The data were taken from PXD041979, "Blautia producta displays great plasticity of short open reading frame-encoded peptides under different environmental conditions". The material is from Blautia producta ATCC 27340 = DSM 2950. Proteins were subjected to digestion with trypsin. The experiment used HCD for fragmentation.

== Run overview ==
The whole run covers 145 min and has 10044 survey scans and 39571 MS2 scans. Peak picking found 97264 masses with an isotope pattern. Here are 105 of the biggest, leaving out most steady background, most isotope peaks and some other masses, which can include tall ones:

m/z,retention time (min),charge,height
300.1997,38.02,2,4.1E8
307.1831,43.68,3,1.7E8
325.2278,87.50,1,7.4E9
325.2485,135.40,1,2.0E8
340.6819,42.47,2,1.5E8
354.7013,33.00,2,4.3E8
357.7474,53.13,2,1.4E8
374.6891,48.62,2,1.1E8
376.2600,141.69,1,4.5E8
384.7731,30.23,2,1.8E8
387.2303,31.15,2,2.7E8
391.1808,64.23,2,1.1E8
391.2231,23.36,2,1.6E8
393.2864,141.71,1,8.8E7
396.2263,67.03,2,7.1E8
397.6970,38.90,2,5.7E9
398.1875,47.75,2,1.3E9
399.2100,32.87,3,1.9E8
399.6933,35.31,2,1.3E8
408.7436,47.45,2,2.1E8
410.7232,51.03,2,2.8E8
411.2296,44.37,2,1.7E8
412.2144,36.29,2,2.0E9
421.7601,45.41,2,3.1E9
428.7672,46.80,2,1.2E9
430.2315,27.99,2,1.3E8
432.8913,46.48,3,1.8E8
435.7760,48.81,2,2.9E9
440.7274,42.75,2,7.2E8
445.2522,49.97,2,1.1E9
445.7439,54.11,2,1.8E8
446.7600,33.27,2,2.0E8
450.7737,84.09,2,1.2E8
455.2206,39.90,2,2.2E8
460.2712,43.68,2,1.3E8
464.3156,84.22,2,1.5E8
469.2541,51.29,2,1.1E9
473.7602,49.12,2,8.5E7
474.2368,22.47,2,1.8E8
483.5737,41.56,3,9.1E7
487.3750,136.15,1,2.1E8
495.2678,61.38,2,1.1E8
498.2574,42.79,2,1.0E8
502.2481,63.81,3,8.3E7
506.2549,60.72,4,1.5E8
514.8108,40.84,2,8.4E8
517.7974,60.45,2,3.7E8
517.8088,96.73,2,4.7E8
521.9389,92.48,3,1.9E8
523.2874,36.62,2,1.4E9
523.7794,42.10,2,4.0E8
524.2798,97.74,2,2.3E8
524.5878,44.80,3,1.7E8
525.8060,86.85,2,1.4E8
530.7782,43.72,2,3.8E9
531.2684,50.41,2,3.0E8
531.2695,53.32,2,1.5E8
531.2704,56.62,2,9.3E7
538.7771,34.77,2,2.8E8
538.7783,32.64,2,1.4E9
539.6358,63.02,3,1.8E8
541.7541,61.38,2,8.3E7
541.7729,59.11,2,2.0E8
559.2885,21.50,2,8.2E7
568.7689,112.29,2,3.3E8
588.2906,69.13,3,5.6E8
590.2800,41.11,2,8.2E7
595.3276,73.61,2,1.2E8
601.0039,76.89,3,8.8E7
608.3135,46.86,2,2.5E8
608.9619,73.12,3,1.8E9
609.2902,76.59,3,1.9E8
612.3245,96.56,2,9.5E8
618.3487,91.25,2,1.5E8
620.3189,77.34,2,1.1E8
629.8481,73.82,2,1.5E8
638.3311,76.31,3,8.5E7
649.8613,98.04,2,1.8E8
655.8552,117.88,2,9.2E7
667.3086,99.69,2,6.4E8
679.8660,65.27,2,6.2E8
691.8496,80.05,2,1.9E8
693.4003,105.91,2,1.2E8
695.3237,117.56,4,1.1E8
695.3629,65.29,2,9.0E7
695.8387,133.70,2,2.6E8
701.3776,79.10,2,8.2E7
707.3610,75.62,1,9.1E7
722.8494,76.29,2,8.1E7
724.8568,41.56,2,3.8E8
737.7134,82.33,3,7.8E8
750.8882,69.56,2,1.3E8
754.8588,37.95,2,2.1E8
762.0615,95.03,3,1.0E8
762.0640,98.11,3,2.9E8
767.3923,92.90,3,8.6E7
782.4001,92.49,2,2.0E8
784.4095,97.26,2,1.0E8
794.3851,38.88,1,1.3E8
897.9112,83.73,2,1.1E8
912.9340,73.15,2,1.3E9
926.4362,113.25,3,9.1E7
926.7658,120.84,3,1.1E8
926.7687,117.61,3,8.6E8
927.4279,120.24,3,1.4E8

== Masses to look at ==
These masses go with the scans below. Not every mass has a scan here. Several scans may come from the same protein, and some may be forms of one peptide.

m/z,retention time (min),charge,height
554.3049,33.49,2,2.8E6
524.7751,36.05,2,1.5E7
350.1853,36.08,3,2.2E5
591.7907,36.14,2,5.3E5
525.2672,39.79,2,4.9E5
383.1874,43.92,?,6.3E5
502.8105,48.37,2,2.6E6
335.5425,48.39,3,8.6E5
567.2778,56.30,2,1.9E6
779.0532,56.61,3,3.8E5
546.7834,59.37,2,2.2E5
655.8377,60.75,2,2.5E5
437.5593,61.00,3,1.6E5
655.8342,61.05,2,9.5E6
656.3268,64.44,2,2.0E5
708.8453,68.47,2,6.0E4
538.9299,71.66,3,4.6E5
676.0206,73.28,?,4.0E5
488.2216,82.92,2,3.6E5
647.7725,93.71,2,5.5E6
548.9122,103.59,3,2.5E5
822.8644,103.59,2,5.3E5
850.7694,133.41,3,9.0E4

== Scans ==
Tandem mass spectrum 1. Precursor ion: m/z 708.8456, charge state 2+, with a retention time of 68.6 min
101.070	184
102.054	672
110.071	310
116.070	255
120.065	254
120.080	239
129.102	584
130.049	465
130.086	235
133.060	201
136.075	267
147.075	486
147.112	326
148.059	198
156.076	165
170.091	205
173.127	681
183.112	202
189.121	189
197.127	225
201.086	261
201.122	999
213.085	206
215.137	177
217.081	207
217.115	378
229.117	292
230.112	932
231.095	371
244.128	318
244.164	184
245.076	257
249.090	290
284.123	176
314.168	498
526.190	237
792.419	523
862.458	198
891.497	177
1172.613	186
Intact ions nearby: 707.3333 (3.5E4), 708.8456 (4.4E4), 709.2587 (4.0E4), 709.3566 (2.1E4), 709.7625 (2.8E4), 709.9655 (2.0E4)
Peptide call: M(ox)TNYVFQQLEK
Assignment confidence: probable, 90%
Alternative assignments: n/a
Ion assignments: 147.112: y(1); 792.419: y(6); 891.497: y(7); 249.090: b(2); 526.190: b(4); 129.102: y(1)-H2O; 130.086: y(1)-NH3; 101.070: immonium Q; 102.054: immonium E; 120.080: immonium F; 136.075: immonium Y

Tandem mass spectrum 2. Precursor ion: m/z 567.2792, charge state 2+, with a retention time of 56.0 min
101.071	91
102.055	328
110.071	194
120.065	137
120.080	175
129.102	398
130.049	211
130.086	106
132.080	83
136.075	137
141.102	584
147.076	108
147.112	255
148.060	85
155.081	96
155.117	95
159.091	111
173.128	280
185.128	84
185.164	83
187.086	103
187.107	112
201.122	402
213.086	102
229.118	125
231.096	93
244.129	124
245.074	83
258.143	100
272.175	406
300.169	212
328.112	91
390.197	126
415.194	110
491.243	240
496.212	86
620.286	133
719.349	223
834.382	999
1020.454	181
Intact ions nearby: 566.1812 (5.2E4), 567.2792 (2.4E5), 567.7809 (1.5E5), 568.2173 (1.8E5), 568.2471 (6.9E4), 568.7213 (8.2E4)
Peptide call: LWDVETNEK
Assignment confidence: secure, 99%
Alternative assignments: n/a
Ion assignments: 147.112: y(1); 390.197: y(3); 491.243: y(4); 620.286: y(5); 719.349: y(6); 834.382: y(7); 1020.454: y(8); 300.169: b(2); 415.194: b(3); 129.102: y(1)-H2O; 130.086: y(1)-NH3; 258.143: y(2)-H2O; 272.175: a(2); 201.122: internal VE-CO; 213.086: internal ET-H2O; 229.118: internal VE; 231.096: internal ET; 102.055: immonium E; 159.091: immonium W

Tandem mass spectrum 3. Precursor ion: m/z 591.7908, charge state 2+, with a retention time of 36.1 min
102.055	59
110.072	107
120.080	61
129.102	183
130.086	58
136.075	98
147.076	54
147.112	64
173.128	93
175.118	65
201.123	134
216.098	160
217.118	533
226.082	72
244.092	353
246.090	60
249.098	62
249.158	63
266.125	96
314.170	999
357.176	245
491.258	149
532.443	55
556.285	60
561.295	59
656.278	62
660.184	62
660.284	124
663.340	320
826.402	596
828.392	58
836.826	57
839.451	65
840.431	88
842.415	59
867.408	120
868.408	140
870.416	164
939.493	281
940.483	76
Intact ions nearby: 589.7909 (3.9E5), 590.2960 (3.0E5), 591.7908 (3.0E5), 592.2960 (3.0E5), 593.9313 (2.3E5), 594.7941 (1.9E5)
Peptide call: NELYATGTTGR
Assignment confidence: probable, 90%
Alternative assignments: n/a
Ion assignments: 175.118: y(1); 491.258: y(5); 663.340: y(7); 826.402: y(8); 939.493: y(9); 244.092: b(2); 357.176: b(3); 226.082: b(2)-H2O; 216.098: a(2); 102.055: immonium E; 136.075: immonium Y

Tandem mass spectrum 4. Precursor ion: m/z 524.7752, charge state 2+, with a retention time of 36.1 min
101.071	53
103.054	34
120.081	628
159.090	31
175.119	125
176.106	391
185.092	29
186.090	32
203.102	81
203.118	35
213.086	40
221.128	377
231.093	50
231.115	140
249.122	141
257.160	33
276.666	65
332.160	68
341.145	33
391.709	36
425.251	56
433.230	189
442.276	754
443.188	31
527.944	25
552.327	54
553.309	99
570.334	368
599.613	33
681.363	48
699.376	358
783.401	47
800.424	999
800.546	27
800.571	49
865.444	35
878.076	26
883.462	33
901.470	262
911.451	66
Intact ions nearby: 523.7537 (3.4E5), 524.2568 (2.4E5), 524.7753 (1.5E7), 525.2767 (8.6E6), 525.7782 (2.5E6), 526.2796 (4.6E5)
Peptide call: FTTEQPAVR
Assignment confidence: secure, 99%
Alternative assignments: n/a
Ion assignments: 175.119: y(1); 442.276: y(4); 570.334: y(5); 699.376: y(6); 800.424: y(7); 901.470: y(8); 249.122: b(2); 257.160: y(2)-NH3; 425.251: y(4)-NH3; 553.309: y(5)-NH3; 681.363: y(6)-H2O; 783.401: y(7)-NH3; 391.709: y(7)-H2O++; 883.462: y(8)-H2O; 231.115: b(2)-H2O; 332.160: b(3)-H2O; 221.128: a(2); 185.092: internal TT-H2O; 203.102: internal TT; 101.071: immonium Q; 120.081: immonium F

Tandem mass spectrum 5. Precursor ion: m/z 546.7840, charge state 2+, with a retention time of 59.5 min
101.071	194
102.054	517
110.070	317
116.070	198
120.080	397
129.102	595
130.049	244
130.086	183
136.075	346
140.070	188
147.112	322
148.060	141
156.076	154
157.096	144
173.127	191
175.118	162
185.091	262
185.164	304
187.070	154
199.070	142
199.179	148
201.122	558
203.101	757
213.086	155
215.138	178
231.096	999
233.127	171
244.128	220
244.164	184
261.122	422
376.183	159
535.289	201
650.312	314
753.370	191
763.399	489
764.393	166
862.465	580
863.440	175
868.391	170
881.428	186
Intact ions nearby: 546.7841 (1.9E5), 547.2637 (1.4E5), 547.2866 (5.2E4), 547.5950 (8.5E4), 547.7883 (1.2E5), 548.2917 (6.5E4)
Peptide call: TEVLDGMTVK
Assignment confidence: secure, 98%
Alternative assignments: n/a
Ion assignments: 147.112: y(1); 535.289: y(5); 650.312: y(6); 763.399: y(7); 862.465: y(8); 231.096: b(2); 129.102: y(1)-H2O; 130.086: y(1)-NH3; 213.086: b(2)-H2O; 203.101: a(2); 102.054: immonium E

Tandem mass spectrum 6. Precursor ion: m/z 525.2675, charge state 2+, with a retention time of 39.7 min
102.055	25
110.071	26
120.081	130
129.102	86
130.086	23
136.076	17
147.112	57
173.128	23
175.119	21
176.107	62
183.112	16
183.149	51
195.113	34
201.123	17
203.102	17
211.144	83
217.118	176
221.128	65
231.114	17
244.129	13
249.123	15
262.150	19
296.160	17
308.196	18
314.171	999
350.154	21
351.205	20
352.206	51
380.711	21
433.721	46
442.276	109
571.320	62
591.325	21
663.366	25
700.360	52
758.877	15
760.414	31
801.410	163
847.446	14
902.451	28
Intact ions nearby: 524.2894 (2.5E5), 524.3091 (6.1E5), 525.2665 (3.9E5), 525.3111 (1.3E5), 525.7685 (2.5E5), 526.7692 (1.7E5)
Compared with scan 4, this peptide measures about 0.98 Da heavier. The peaks in common include scan 4's b(2), y(1) and y(4). Shifted by that mass: that scan's y(5) to 571.320, y(6) to 700.360, y(7) to 801.410, y(8) to 902.451.
Peptide call: FTTEQ(deam)PAVR
Assignment confidence: secure, 99%
Alternative assignments: n/a
Ion assignments: 175.119: y(1); 442.276: y(4); 571.320: y(5); 700.360: y(6); 801.410: y(7); 902.451: y(8); 249.123: b(2); 231.114: b(2)-H2O; 221.128: a(2); 102.055: immonium E; 120.081: immonium F

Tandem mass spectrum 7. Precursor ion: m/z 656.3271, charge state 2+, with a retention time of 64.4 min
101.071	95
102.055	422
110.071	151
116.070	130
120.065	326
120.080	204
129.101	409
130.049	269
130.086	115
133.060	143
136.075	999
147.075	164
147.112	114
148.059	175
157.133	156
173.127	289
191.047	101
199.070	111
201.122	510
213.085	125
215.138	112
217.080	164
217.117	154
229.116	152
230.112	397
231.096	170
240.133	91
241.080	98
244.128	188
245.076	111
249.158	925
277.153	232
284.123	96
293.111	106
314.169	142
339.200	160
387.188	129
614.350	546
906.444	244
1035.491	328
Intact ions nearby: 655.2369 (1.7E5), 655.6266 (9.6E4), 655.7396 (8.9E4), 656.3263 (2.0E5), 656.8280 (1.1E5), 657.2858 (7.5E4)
Peptide call: YLEYQ(deam)PLQEK
Assignment confidence: favoured, 75%
Alternative assignments: something unlisted - outside chance, 25%
Ion assignments: 147.112: y(1); 614.350: y(5); 906.444: y(7); 1035.491: y(8); 277.153: b(2); 129.101: y(1)-H2O; 130.086: y(1)-NH3; 387.188: y(3)-NH3; 249.158: a(2); 339.200: internal PLQ; 101.071: immonium Q; 102.055: immonium E; 136.075: immonium Y

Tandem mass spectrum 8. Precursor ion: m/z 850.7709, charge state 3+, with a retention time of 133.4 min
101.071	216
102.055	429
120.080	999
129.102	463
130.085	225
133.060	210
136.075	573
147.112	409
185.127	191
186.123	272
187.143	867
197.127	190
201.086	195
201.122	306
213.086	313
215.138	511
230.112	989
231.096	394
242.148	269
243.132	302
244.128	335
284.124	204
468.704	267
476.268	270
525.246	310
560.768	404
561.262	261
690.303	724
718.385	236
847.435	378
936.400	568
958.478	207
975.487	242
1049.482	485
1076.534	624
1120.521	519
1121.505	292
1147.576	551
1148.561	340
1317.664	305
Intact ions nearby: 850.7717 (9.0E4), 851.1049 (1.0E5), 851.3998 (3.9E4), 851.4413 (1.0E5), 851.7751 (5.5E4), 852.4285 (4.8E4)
Peptide call: PFINDDYALALGLATQEEIDTIK
Assignment confidence: secure, 99%
Alternative assignments: n/a
Ion assignments: 147.112: y(1); 476.268: y(4); 718.385: y(6); 847.435: y(7); 975.487: y(8); 1076.534: y(9); 1147.576: y(10); 1317.664: y(12); 936.400: b(8); 1049.482: b(9); 1120.521: b(10); 129.102: y(1)-H2O; 130.085: y(1)-NH3; 958.478: y(8)-NH3; 185.127: internal AL; 187.143: internal TI-CO; 197.127: internal TI-H2O; 215.138: internal TI; 230.112: internal TQ; 242.148: internal ALG; 243.132: internal EI; 101.071: immonium Q; 102.055: immonium E; 120.080: immonium F; 136.075: immonium Y

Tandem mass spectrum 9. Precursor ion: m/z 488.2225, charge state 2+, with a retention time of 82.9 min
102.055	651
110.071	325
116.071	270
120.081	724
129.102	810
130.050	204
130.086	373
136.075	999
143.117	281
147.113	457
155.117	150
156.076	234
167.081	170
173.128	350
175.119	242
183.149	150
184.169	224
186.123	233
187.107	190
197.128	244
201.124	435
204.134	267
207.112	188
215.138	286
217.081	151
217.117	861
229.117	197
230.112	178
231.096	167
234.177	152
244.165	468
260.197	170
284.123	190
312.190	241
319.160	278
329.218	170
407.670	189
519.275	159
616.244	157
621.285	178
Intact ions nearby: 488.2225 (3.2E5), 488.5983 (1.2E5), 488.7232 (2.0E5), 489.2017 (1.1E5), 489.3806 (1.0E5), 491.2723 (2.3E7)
Peptide call: no peptide assigned

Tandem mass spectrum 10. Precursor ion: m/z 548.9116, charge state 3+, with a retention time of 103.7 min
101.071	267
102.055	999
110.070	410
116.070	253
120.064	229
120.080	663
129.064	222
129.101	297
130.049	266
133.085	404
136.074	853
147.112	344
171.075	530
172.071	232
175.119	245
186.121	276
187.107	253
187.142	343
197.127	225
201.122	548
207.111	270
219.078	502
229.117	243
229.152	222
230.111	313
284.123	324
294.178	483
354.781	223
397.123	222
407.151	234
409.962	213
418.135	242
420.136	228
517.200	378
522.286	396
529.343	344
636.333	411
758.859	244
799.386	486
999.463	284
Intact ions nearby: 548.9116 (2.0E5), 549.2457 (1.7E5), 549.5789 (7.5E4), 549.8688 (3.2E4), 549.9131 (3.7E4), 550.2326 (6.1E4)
Peptide call: DMGNVEEAYNEVFK
Assignment confidence: secure, 99%
Alternative assignments: n/a
Ion assignments: 147.112: y(1); 294.178: y(2); 197.127: y(3)++; 522.286: y(4); 636.333: y(5); 799.386: y(6); 999.463: y(8); 418.135: b(4); 517.200: b(5); 129.101: y(1)-H2O; 219.078: a(2); 407.151: internal YNE; 102.055: immonium E; 120.080: immonium F; 136.074: immonium Y

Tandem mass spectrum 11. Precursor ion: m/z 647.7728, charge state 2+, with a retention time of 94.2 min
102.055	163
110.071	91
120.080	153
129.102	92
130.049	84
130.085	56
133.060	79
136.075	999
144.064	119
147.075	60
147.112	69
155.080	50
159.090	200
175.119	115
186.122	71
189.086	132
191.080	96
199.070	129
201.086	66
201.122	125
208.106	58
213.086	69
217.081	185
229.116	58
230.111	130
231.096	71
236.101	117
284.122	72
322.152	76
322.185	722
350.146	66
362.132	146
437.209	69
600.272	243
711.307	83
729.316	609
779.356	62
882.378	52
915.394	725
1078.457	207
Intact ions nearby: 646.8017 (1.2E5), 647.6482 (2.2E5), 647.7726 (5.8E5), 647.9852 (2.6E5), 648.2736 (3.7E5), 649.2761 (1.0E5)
Peptide call: DTYWEYDFR
Assignment confidence: secure, 99%
Alternative assignments: n/a
Ion assignments: 175.119: y(1); 322.185: y(2); 437.209: y(3); 600.272: y(4); 729.316: y(5); 915.394: y(6); 1078.457: y(7); 217.081: b(2); 711.307: y(5)-H2O; 199.070: b(2)-H2O; 362.132: b(3)-H2O; 189.086: a(2); 322.152: internal YW-CO; 350.146: internal YW; 102.055: immonium E; 120.080: immonium F; 136.075: immonium Y; 159.090: immonium W

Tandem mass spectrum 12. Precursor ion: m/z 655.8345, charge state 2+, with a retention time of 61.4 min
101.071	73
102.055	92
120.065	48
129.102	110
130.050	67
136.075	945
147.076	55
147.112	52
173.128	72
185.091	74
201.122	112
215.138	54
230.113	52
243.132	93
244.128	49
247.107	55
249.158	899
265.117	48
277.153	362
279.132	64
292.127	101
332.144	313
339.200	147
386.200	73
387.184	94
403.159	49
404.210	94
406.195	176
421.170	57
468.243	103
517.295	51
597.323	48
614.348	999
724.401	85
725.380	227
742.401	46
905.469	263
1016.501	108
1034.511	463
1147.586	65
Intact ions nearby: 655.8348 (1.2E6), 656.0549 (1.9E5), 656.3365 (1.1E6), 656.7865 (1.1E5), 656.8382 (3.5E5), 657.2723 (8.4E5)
Peptide call: YLEYQPLQEK
Assignment confidence: secure, 99%
Alternative assignments: n/a
Ion assignments: 147.112: y(1); 404.210: y(3); 517.295: y(4); 614.348: y(5); 742.401: y(6); 905.469: y(7); 1034.511: y(8); 1147.586: y(9); 277.153: b(2); 406.195: b(3); 129.102: y(1)-H2O; 386.200: y(3)-H2O; 387.184: y(3)-NH3; 597.323: y(5)-NH3; 724.401: y(6)-H2O; 725.380: y(6)-NH3; 1016.501: y(8)-H2O; 249.158: a(2); 215.138: internal LE-CO; 243.132: internal LE; 292.127: internal YQ; 339.200: internal QPL; 403.159: internal EYQ-H2O; 421.170: internal EYQ; 468.243: internal PLQE; 101.071: immonium Q; 102.055: immonium E; 136.075: immonium Y

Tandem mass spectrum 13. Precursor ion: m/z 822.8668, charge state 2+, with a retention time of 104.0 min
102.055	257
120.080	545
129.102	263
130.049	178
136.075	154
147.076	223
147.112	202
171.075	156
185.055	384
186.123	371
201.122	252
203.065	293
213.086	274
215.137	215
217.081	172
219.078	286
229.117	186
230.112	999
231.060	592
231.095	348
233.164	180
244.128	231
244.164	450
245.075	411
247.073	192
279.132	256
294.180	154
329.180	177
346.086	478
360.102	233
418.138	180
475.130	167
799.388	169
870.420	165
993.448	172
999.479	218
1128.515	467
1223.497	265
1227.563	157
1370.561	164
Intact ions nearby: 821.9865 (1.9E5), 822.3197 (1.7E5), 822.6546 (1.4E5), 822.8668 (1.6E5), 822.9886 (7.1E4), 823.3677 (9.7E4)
Same neutral mass as scan 10, at another charge and at about the same time. The peaks in common include that scan's b(4), y(1), y(2), y(6) and y(8).
Peptide call: DMGNVEEAYNEVFK
Assignment confidence: secure, 99%
Alternative assignments: n/a
Ion assignments: 147.112: y(1); 294.180: y(2); 799.388: y(6); 870.420: y(7); 999.479: y(8); 1128.515: y(9); 247.073: b(2); 418.138: b(4); 129.102: y(1)-H2O; 219.078: a(2); 102.055: immonium E; 120.080: immonium F; 136.075: immonium Y

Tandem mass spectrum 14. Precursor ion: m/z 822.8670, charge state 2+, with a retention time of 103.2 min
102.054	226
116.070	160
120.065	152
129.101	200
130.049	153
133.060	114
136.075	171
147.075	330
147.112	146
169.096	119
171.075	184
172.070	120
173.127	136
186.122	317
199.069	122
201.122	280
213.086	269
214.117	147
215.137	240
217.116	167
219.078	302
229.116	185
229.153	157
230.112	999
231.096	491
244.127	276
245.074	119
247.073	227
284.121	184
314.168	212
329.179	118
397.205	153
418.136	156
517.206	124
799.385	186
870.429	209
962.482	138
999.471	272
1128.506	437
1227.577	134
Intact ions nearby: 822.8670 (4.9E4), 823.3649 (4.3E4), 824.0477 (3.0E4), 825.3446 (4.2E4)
The same precursor as scan 13. The peaks in common include scan 13's b(2), b(4), y(1), y(6), y(7), y(8) and y(9).
Peptide call: DMGNVEEAYNEVFK
Assignment confidence: secure, 99%
Alternative assignments: n/a
Ion assignments: 147.112: y(1); 799.385: y(6); 870.429: y(7); 999.471: y(8); 1128.506: y(9); 1227.577: y(10); 247.073: b(2); 418.136: b(4); 517.206: b(5); 129.101: y(1)-H2O; 219.078: a(2); 102.054: immonium E; 136.075: immonium Y

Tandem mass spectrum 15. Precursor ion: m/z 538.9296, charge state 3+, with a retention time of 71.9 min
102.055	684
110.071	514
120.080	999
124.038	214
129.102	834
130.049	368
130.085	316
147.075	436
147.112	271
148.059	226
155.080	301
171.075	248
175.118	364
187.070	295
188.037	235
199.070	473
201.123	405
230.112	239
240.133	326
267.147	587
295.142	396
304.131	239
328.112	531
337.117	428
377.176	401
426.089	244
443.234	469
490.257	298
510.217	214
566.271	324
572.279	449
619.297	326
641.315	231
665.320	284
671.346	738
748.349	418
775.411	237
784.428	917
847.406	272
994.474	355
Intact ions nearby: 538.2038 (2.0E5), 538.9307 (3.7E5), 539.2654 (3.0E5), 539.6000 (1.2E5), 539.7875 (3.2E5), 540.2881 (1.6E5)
Peptide call: EGVPTHFVEELSDR
Assignment confidence: secure, 99%
Alternative assignments: n/a
Ion assignments: 175.118: y(1); 377.176: y(3); 490.257: y(4); 619.297: y(5); 748.349: y(6); 847.406: y(7); 994.474: y(8); 566.271: y(9)++; 665.320: y(11)++; 187.070: b(2); 102.055: a(1); 110.071: immonium H; 120.080: immonium F

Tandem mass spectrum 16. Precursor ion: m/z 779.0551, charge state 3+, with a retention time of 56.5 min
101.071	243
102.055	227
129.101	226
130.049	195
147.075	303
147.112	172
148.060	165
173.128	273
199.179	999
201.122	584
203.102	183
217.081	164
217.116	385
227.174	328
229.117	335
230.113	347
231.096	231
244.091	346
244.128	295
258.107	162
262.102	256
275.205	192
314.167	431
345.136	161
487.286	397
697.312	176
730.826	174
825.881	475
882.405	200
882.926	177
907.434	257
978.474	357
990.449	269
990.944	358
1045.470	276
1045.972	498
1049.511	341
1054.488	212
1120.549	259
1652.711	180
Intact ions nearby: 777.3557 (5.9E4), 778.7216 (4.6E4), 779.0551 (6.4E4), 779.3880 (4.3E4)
Peptide call: IIQDTIGSQEEAAAYQEPDKK with an M+1 precursor
Assignment confidence: probable, 90%
Alternative assignments: n/a
Ion assignments: 147.112: y(1); 275.205: y(2); 487.286: y(4); 907.434: y(7); 978.474: y(8); 1049.511: y(9); 1120.549: y(10); 825.881: y(15)++; 882.405: y(16)++; 990.449: y(18)++; 1054.488: y(19)++; 227.174: b(2); 129.101: y(1)-H2O; 1045.470: y(19)-H2O++; 1045.972: y(19)-NH3++; 199.179: a(2); 217.081: internal DT; 230.113: internal QE-CO; 244.091: internal QD; 244.128: internal DK; 258.107: internal QE; 345.136: internal QDT; 101.071: immonium Q; 102.055: immonium E; 990.944: y(18)++ isotope

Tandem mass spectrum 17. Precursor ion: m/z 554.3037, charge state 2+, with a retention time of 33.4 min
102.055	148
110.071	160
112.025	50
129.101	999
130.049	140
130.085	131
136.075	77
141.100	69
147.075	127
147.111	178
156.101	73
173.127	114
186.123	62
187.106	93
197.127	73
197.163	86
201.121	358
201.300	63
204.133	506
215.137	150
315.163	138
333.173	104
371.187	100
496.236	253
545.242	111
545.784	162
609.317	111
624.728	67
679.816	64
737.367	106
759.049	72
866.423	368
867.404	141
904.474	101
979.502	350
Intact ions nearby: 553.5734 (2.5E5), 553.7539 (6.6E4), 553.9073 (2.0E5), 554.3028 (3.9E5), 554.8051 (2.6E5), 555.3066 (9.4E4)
Peptide call: KLEQLYEGK
Assignment confidence: secure, 99%
Alternative assignments: n/a
Ion assignments: 147.111: y(1); 204.133: y(2); 333.173: y(3); 496.236: y(4); 609.317: y(5); 737.367: y(6); 866.423: y(7); 979.502: y(8); 904.474: b(7); 129.101: y(1)-H2O; 130.085: y(1)-NH3; 186.123: y(2)-H2O; 187.106: y(2)-NH3; 315.163: y(3)-H2O; 545.784: precursor-NH3++; 371.187: internal LEQ; 102.055: immonium E; 136.075: immonium Y

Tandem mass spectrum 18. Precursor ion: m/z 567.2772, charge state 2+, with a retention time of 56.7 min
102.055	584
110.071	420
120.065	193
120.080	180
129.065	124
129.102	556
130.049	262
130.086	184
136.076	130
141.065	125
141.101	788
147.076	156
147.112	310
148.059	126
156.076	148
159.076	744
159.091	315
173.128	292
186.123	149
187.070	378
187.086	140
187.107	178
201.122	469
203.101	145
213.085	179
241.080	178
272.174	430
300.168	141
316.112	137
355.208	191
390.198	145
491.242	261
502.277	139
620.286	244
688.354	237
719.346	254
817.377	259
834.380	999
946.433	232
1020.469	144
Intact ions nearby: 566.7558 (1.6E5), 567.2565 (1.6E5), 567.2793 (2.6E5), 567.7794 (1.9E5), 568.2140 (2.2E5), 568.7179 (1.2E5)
The same precursor as scan 2. The peaks in common include that scan's b(2), y(1), y(3), y(4), y(5), y(6), y(7) and y(8).
Peptide call: LWDVETNEK
Assignment confidence: secure, 99%
Alternative assignments: n/a
Ion assignments: 147.112: y(1); 390.198: y(3); 491.242: y(4); 620.286: y(5); 719.346: y(6); 834.380: y(7); 1020.469: y(8); 300.168: b(2); 129.102: y(1)-H2O; 130.086: y(1)-NH3; 272.174: a(2); 102.055: immonium E; 159.091: immonium W

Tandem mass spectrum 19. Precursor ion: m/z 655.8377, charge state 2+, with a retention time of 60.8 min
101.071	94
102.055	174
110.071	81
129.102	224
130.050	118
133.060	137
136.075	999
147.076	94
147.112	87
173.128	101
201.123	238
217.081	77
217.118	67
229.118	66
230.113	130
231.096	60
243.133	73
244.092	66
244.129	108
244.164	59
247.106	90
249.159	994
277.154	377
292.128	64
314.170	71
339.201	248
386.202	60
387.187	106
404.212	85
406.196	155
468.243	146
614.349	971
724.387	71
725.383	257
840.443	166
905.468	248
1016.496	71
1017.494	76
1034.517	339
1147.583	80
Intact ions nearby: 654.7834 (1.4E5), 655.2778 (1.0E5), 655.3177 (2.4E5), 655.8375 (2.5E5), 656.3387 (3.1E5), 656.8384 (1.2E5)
The same precursor as scan 12. The peaks in common include that scan's b(2), b(3), y(1), y(3), y(5), y(7) and y(8).
Peptide call: YLEYQPLQEK
Assignment confidence: secure, 99%
Alternative assignments: n/a
Ion assignments: 147.112: y(1); 404.212: y(3); 614.349: y(5); 905.468: y(7); 1034.517: y(8); 277.154: b(2); 406.196: b(3); 129.102: y(1)-H2O; 386.202: y(3)-H2O; 387.187: y(3)-NH3; 725.383: y(6)-NH3; 1016.496: y(8)-H2O; 1017.494: b(8)-H2O; 249.159: a(2); 243.133: internal LE; 292.128: internal YQ; 339.201: internal QPL; 468.243: internal PLQE; 101.071: immonium Q; 102.055: immonium E; 136.075: immonium Y

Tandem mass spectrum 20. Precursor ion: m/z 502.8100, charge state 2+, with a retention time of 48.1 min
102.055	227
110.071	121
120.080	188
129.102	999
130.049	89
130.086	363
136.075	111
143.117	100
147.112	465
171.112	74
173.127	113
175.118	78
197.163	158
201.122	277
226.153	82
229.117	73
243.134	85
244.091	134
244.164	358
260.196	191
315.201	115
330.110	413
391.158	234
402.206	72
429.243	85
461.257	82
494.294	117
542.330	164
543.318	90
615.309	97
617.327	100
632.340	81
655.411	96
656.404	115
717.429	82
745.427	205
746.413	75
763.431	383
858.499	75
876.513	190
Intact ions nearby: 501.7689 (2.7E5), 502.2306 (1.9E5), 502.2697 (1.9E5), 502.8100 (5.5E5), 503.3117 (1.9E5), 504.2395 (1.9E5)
Peptide call: KINEFLIK
Assignment confidence: secure, 99%
Alternative assignments: n/a
Ion assignments: 147.112: y(1); 260.196: y(2); 763.431: y(6); 876.513: y(7); 632.340: b(5); 745.427: b(6); 858.499: b(7); 129.102: y(1)-H2O; 130.086: y(1)-NH3; 615.309: b(5)-NH3; 717.429: a(6); 494.294: precursor-NH3++; 391.158: internal NEF; 102.055: immonium E; 120.080: immonium F

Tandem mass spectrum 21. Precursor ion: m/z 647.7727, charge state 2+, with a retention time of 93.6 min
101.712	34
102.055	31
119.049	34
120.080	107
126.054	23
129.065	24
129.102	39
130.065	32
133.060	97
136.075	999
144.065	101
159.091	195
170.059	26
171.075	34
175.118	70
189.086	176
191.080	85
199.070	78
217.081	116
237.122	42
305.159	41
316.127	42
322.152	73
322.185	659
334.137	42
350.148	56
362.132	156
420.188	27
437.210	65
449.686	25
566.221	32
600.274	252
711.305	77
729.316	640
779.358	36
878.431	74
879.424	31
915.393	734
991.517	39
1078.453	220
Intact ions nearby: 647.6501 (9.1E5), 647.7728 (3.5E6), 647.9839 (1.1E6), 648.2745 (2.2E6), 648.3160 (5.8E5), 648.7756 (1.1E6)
The same precursor as scan 11. The peaks in common include scan 11's b(2), y(1), y(2), y(3), y(4), y(5), y(6) and y(7).
Peptide call: DTYWEYDFR
Assignment confidence: secure, 99%
Alternative assignments: n/a
Ion assignments: 175.118: y(1); 322.185: y(2); 437.210: y(3); 600.274: y(4); 729.316: y(5); 915.393: y(6); 1078.453: y(7); 217.081: b(2); 566.221: b(4); 305.159: y(2)-NH3; 420.188: y(3)-NH3; 711.305: y(5)-H2O; 449.686: y(6)-NH3++; 199.070: b(2)-H2O; 362.132: b(3)-H2O; 189.086: a(2); 316.127: internal WE; 322.152: internal YW-CO; 350.148: internal YW; 102.055: immonium E; 120.080: immonium F; 136.075: immonium Y; 159.091: immonium W

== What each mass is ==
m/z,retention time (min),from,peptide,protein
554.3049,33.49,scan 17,KLEQLYEGK,purC
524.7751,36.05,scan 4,FTTEQPAVR,TnpV protein (A0ABX6JEX8)
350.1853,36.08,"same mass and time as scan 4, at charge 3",FTTEQPAVR,TnpV protein (A0ABX6JEX8)
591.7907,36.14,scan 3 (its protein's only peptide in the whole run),NELYATGTTGR,Methylglyoxal synthase (A0ABZ0UC27) (rests on one peptide)
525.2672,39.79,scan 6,FTTEQ(deam)PAVR,TnpV protein (A0ABX6JEX8)
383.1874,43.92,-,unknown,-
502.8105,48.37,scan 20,KINEFLIK,purC
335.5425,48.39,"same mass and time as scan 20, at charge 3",KINEFLIK,purC
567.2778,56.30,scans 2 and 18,LWDVETNEK,purC
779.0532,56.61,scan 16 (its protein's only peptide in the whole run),IIQDTIGSQEEAAAYQEPDKK with an M+1 precursor,"L,D-transpeptidase family protein (A0ABX6J5M5) (rests on one peptide)"
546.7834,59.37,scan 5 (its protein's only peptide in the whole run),TEVLDGMTVK,"L,D-transpeptidase family protein (A0ABX6J5M5) (rests on one peptide)"
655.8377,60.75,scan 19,YLEYQPLQEK,TnpV protein (A0ABX6JEX8)
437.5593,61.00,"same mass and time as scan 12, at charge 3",YLEYQPLQEK,TnpV protein (A0ABX6JEX8)
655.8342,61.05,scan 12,YLEYQPLQEK,TnpV protein (A0ABX6JEX8)
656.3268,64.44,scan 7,YLEYQ(deam)PLQEK (uncertain),"TnpV protein (A0ABX6JEX8), if the peptide is right"
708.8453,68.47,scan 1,M(ox)TNYVFQQLEK,purC
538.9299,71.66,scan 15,EGVPTHFVEELSDR,purC
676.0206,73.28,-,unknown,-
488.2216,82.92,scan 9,unknown,-
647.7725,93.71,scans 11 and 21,DTYWEYDFR,TnpV protein (A0ABX6JEX8)
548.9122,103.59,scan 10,DMGNVEEAYNEVFK,purC
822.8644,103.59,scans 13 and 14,DMGNVEEAYNEVFK,purC
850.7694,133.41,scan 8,PFINDDYALALGLATQEEIDTIK,purC

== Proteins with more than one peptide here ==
- Scans 1, 2, 8, 10, 13, 14, 15, 17, 18 and 20: 7 peptides of Phosphoribosylaminoimidazole-succinocarboxamide synthase (purC, A0ABX6JGG4). These scans cover residues 3-11, 53-77, 130-152, 157-164, 201-209 and 218-231 of its 236 residues.
- Scans 4, 6, 11, 12, 19 and 21: 3 peptides of TnpV protein (GXM18_07905, A0ABX6JEX8). These scans cover residues 5-13, 51-59 and 80-89 of its 118 residues. Scan 7 may belong here too.
- Scans 5 and 16: 2 peptides of L,D-transpeptidase family protein (GXM18_07515, A0ABX6J5M5). These scans cover residues 46-66 and 318-327 of its 558 residues.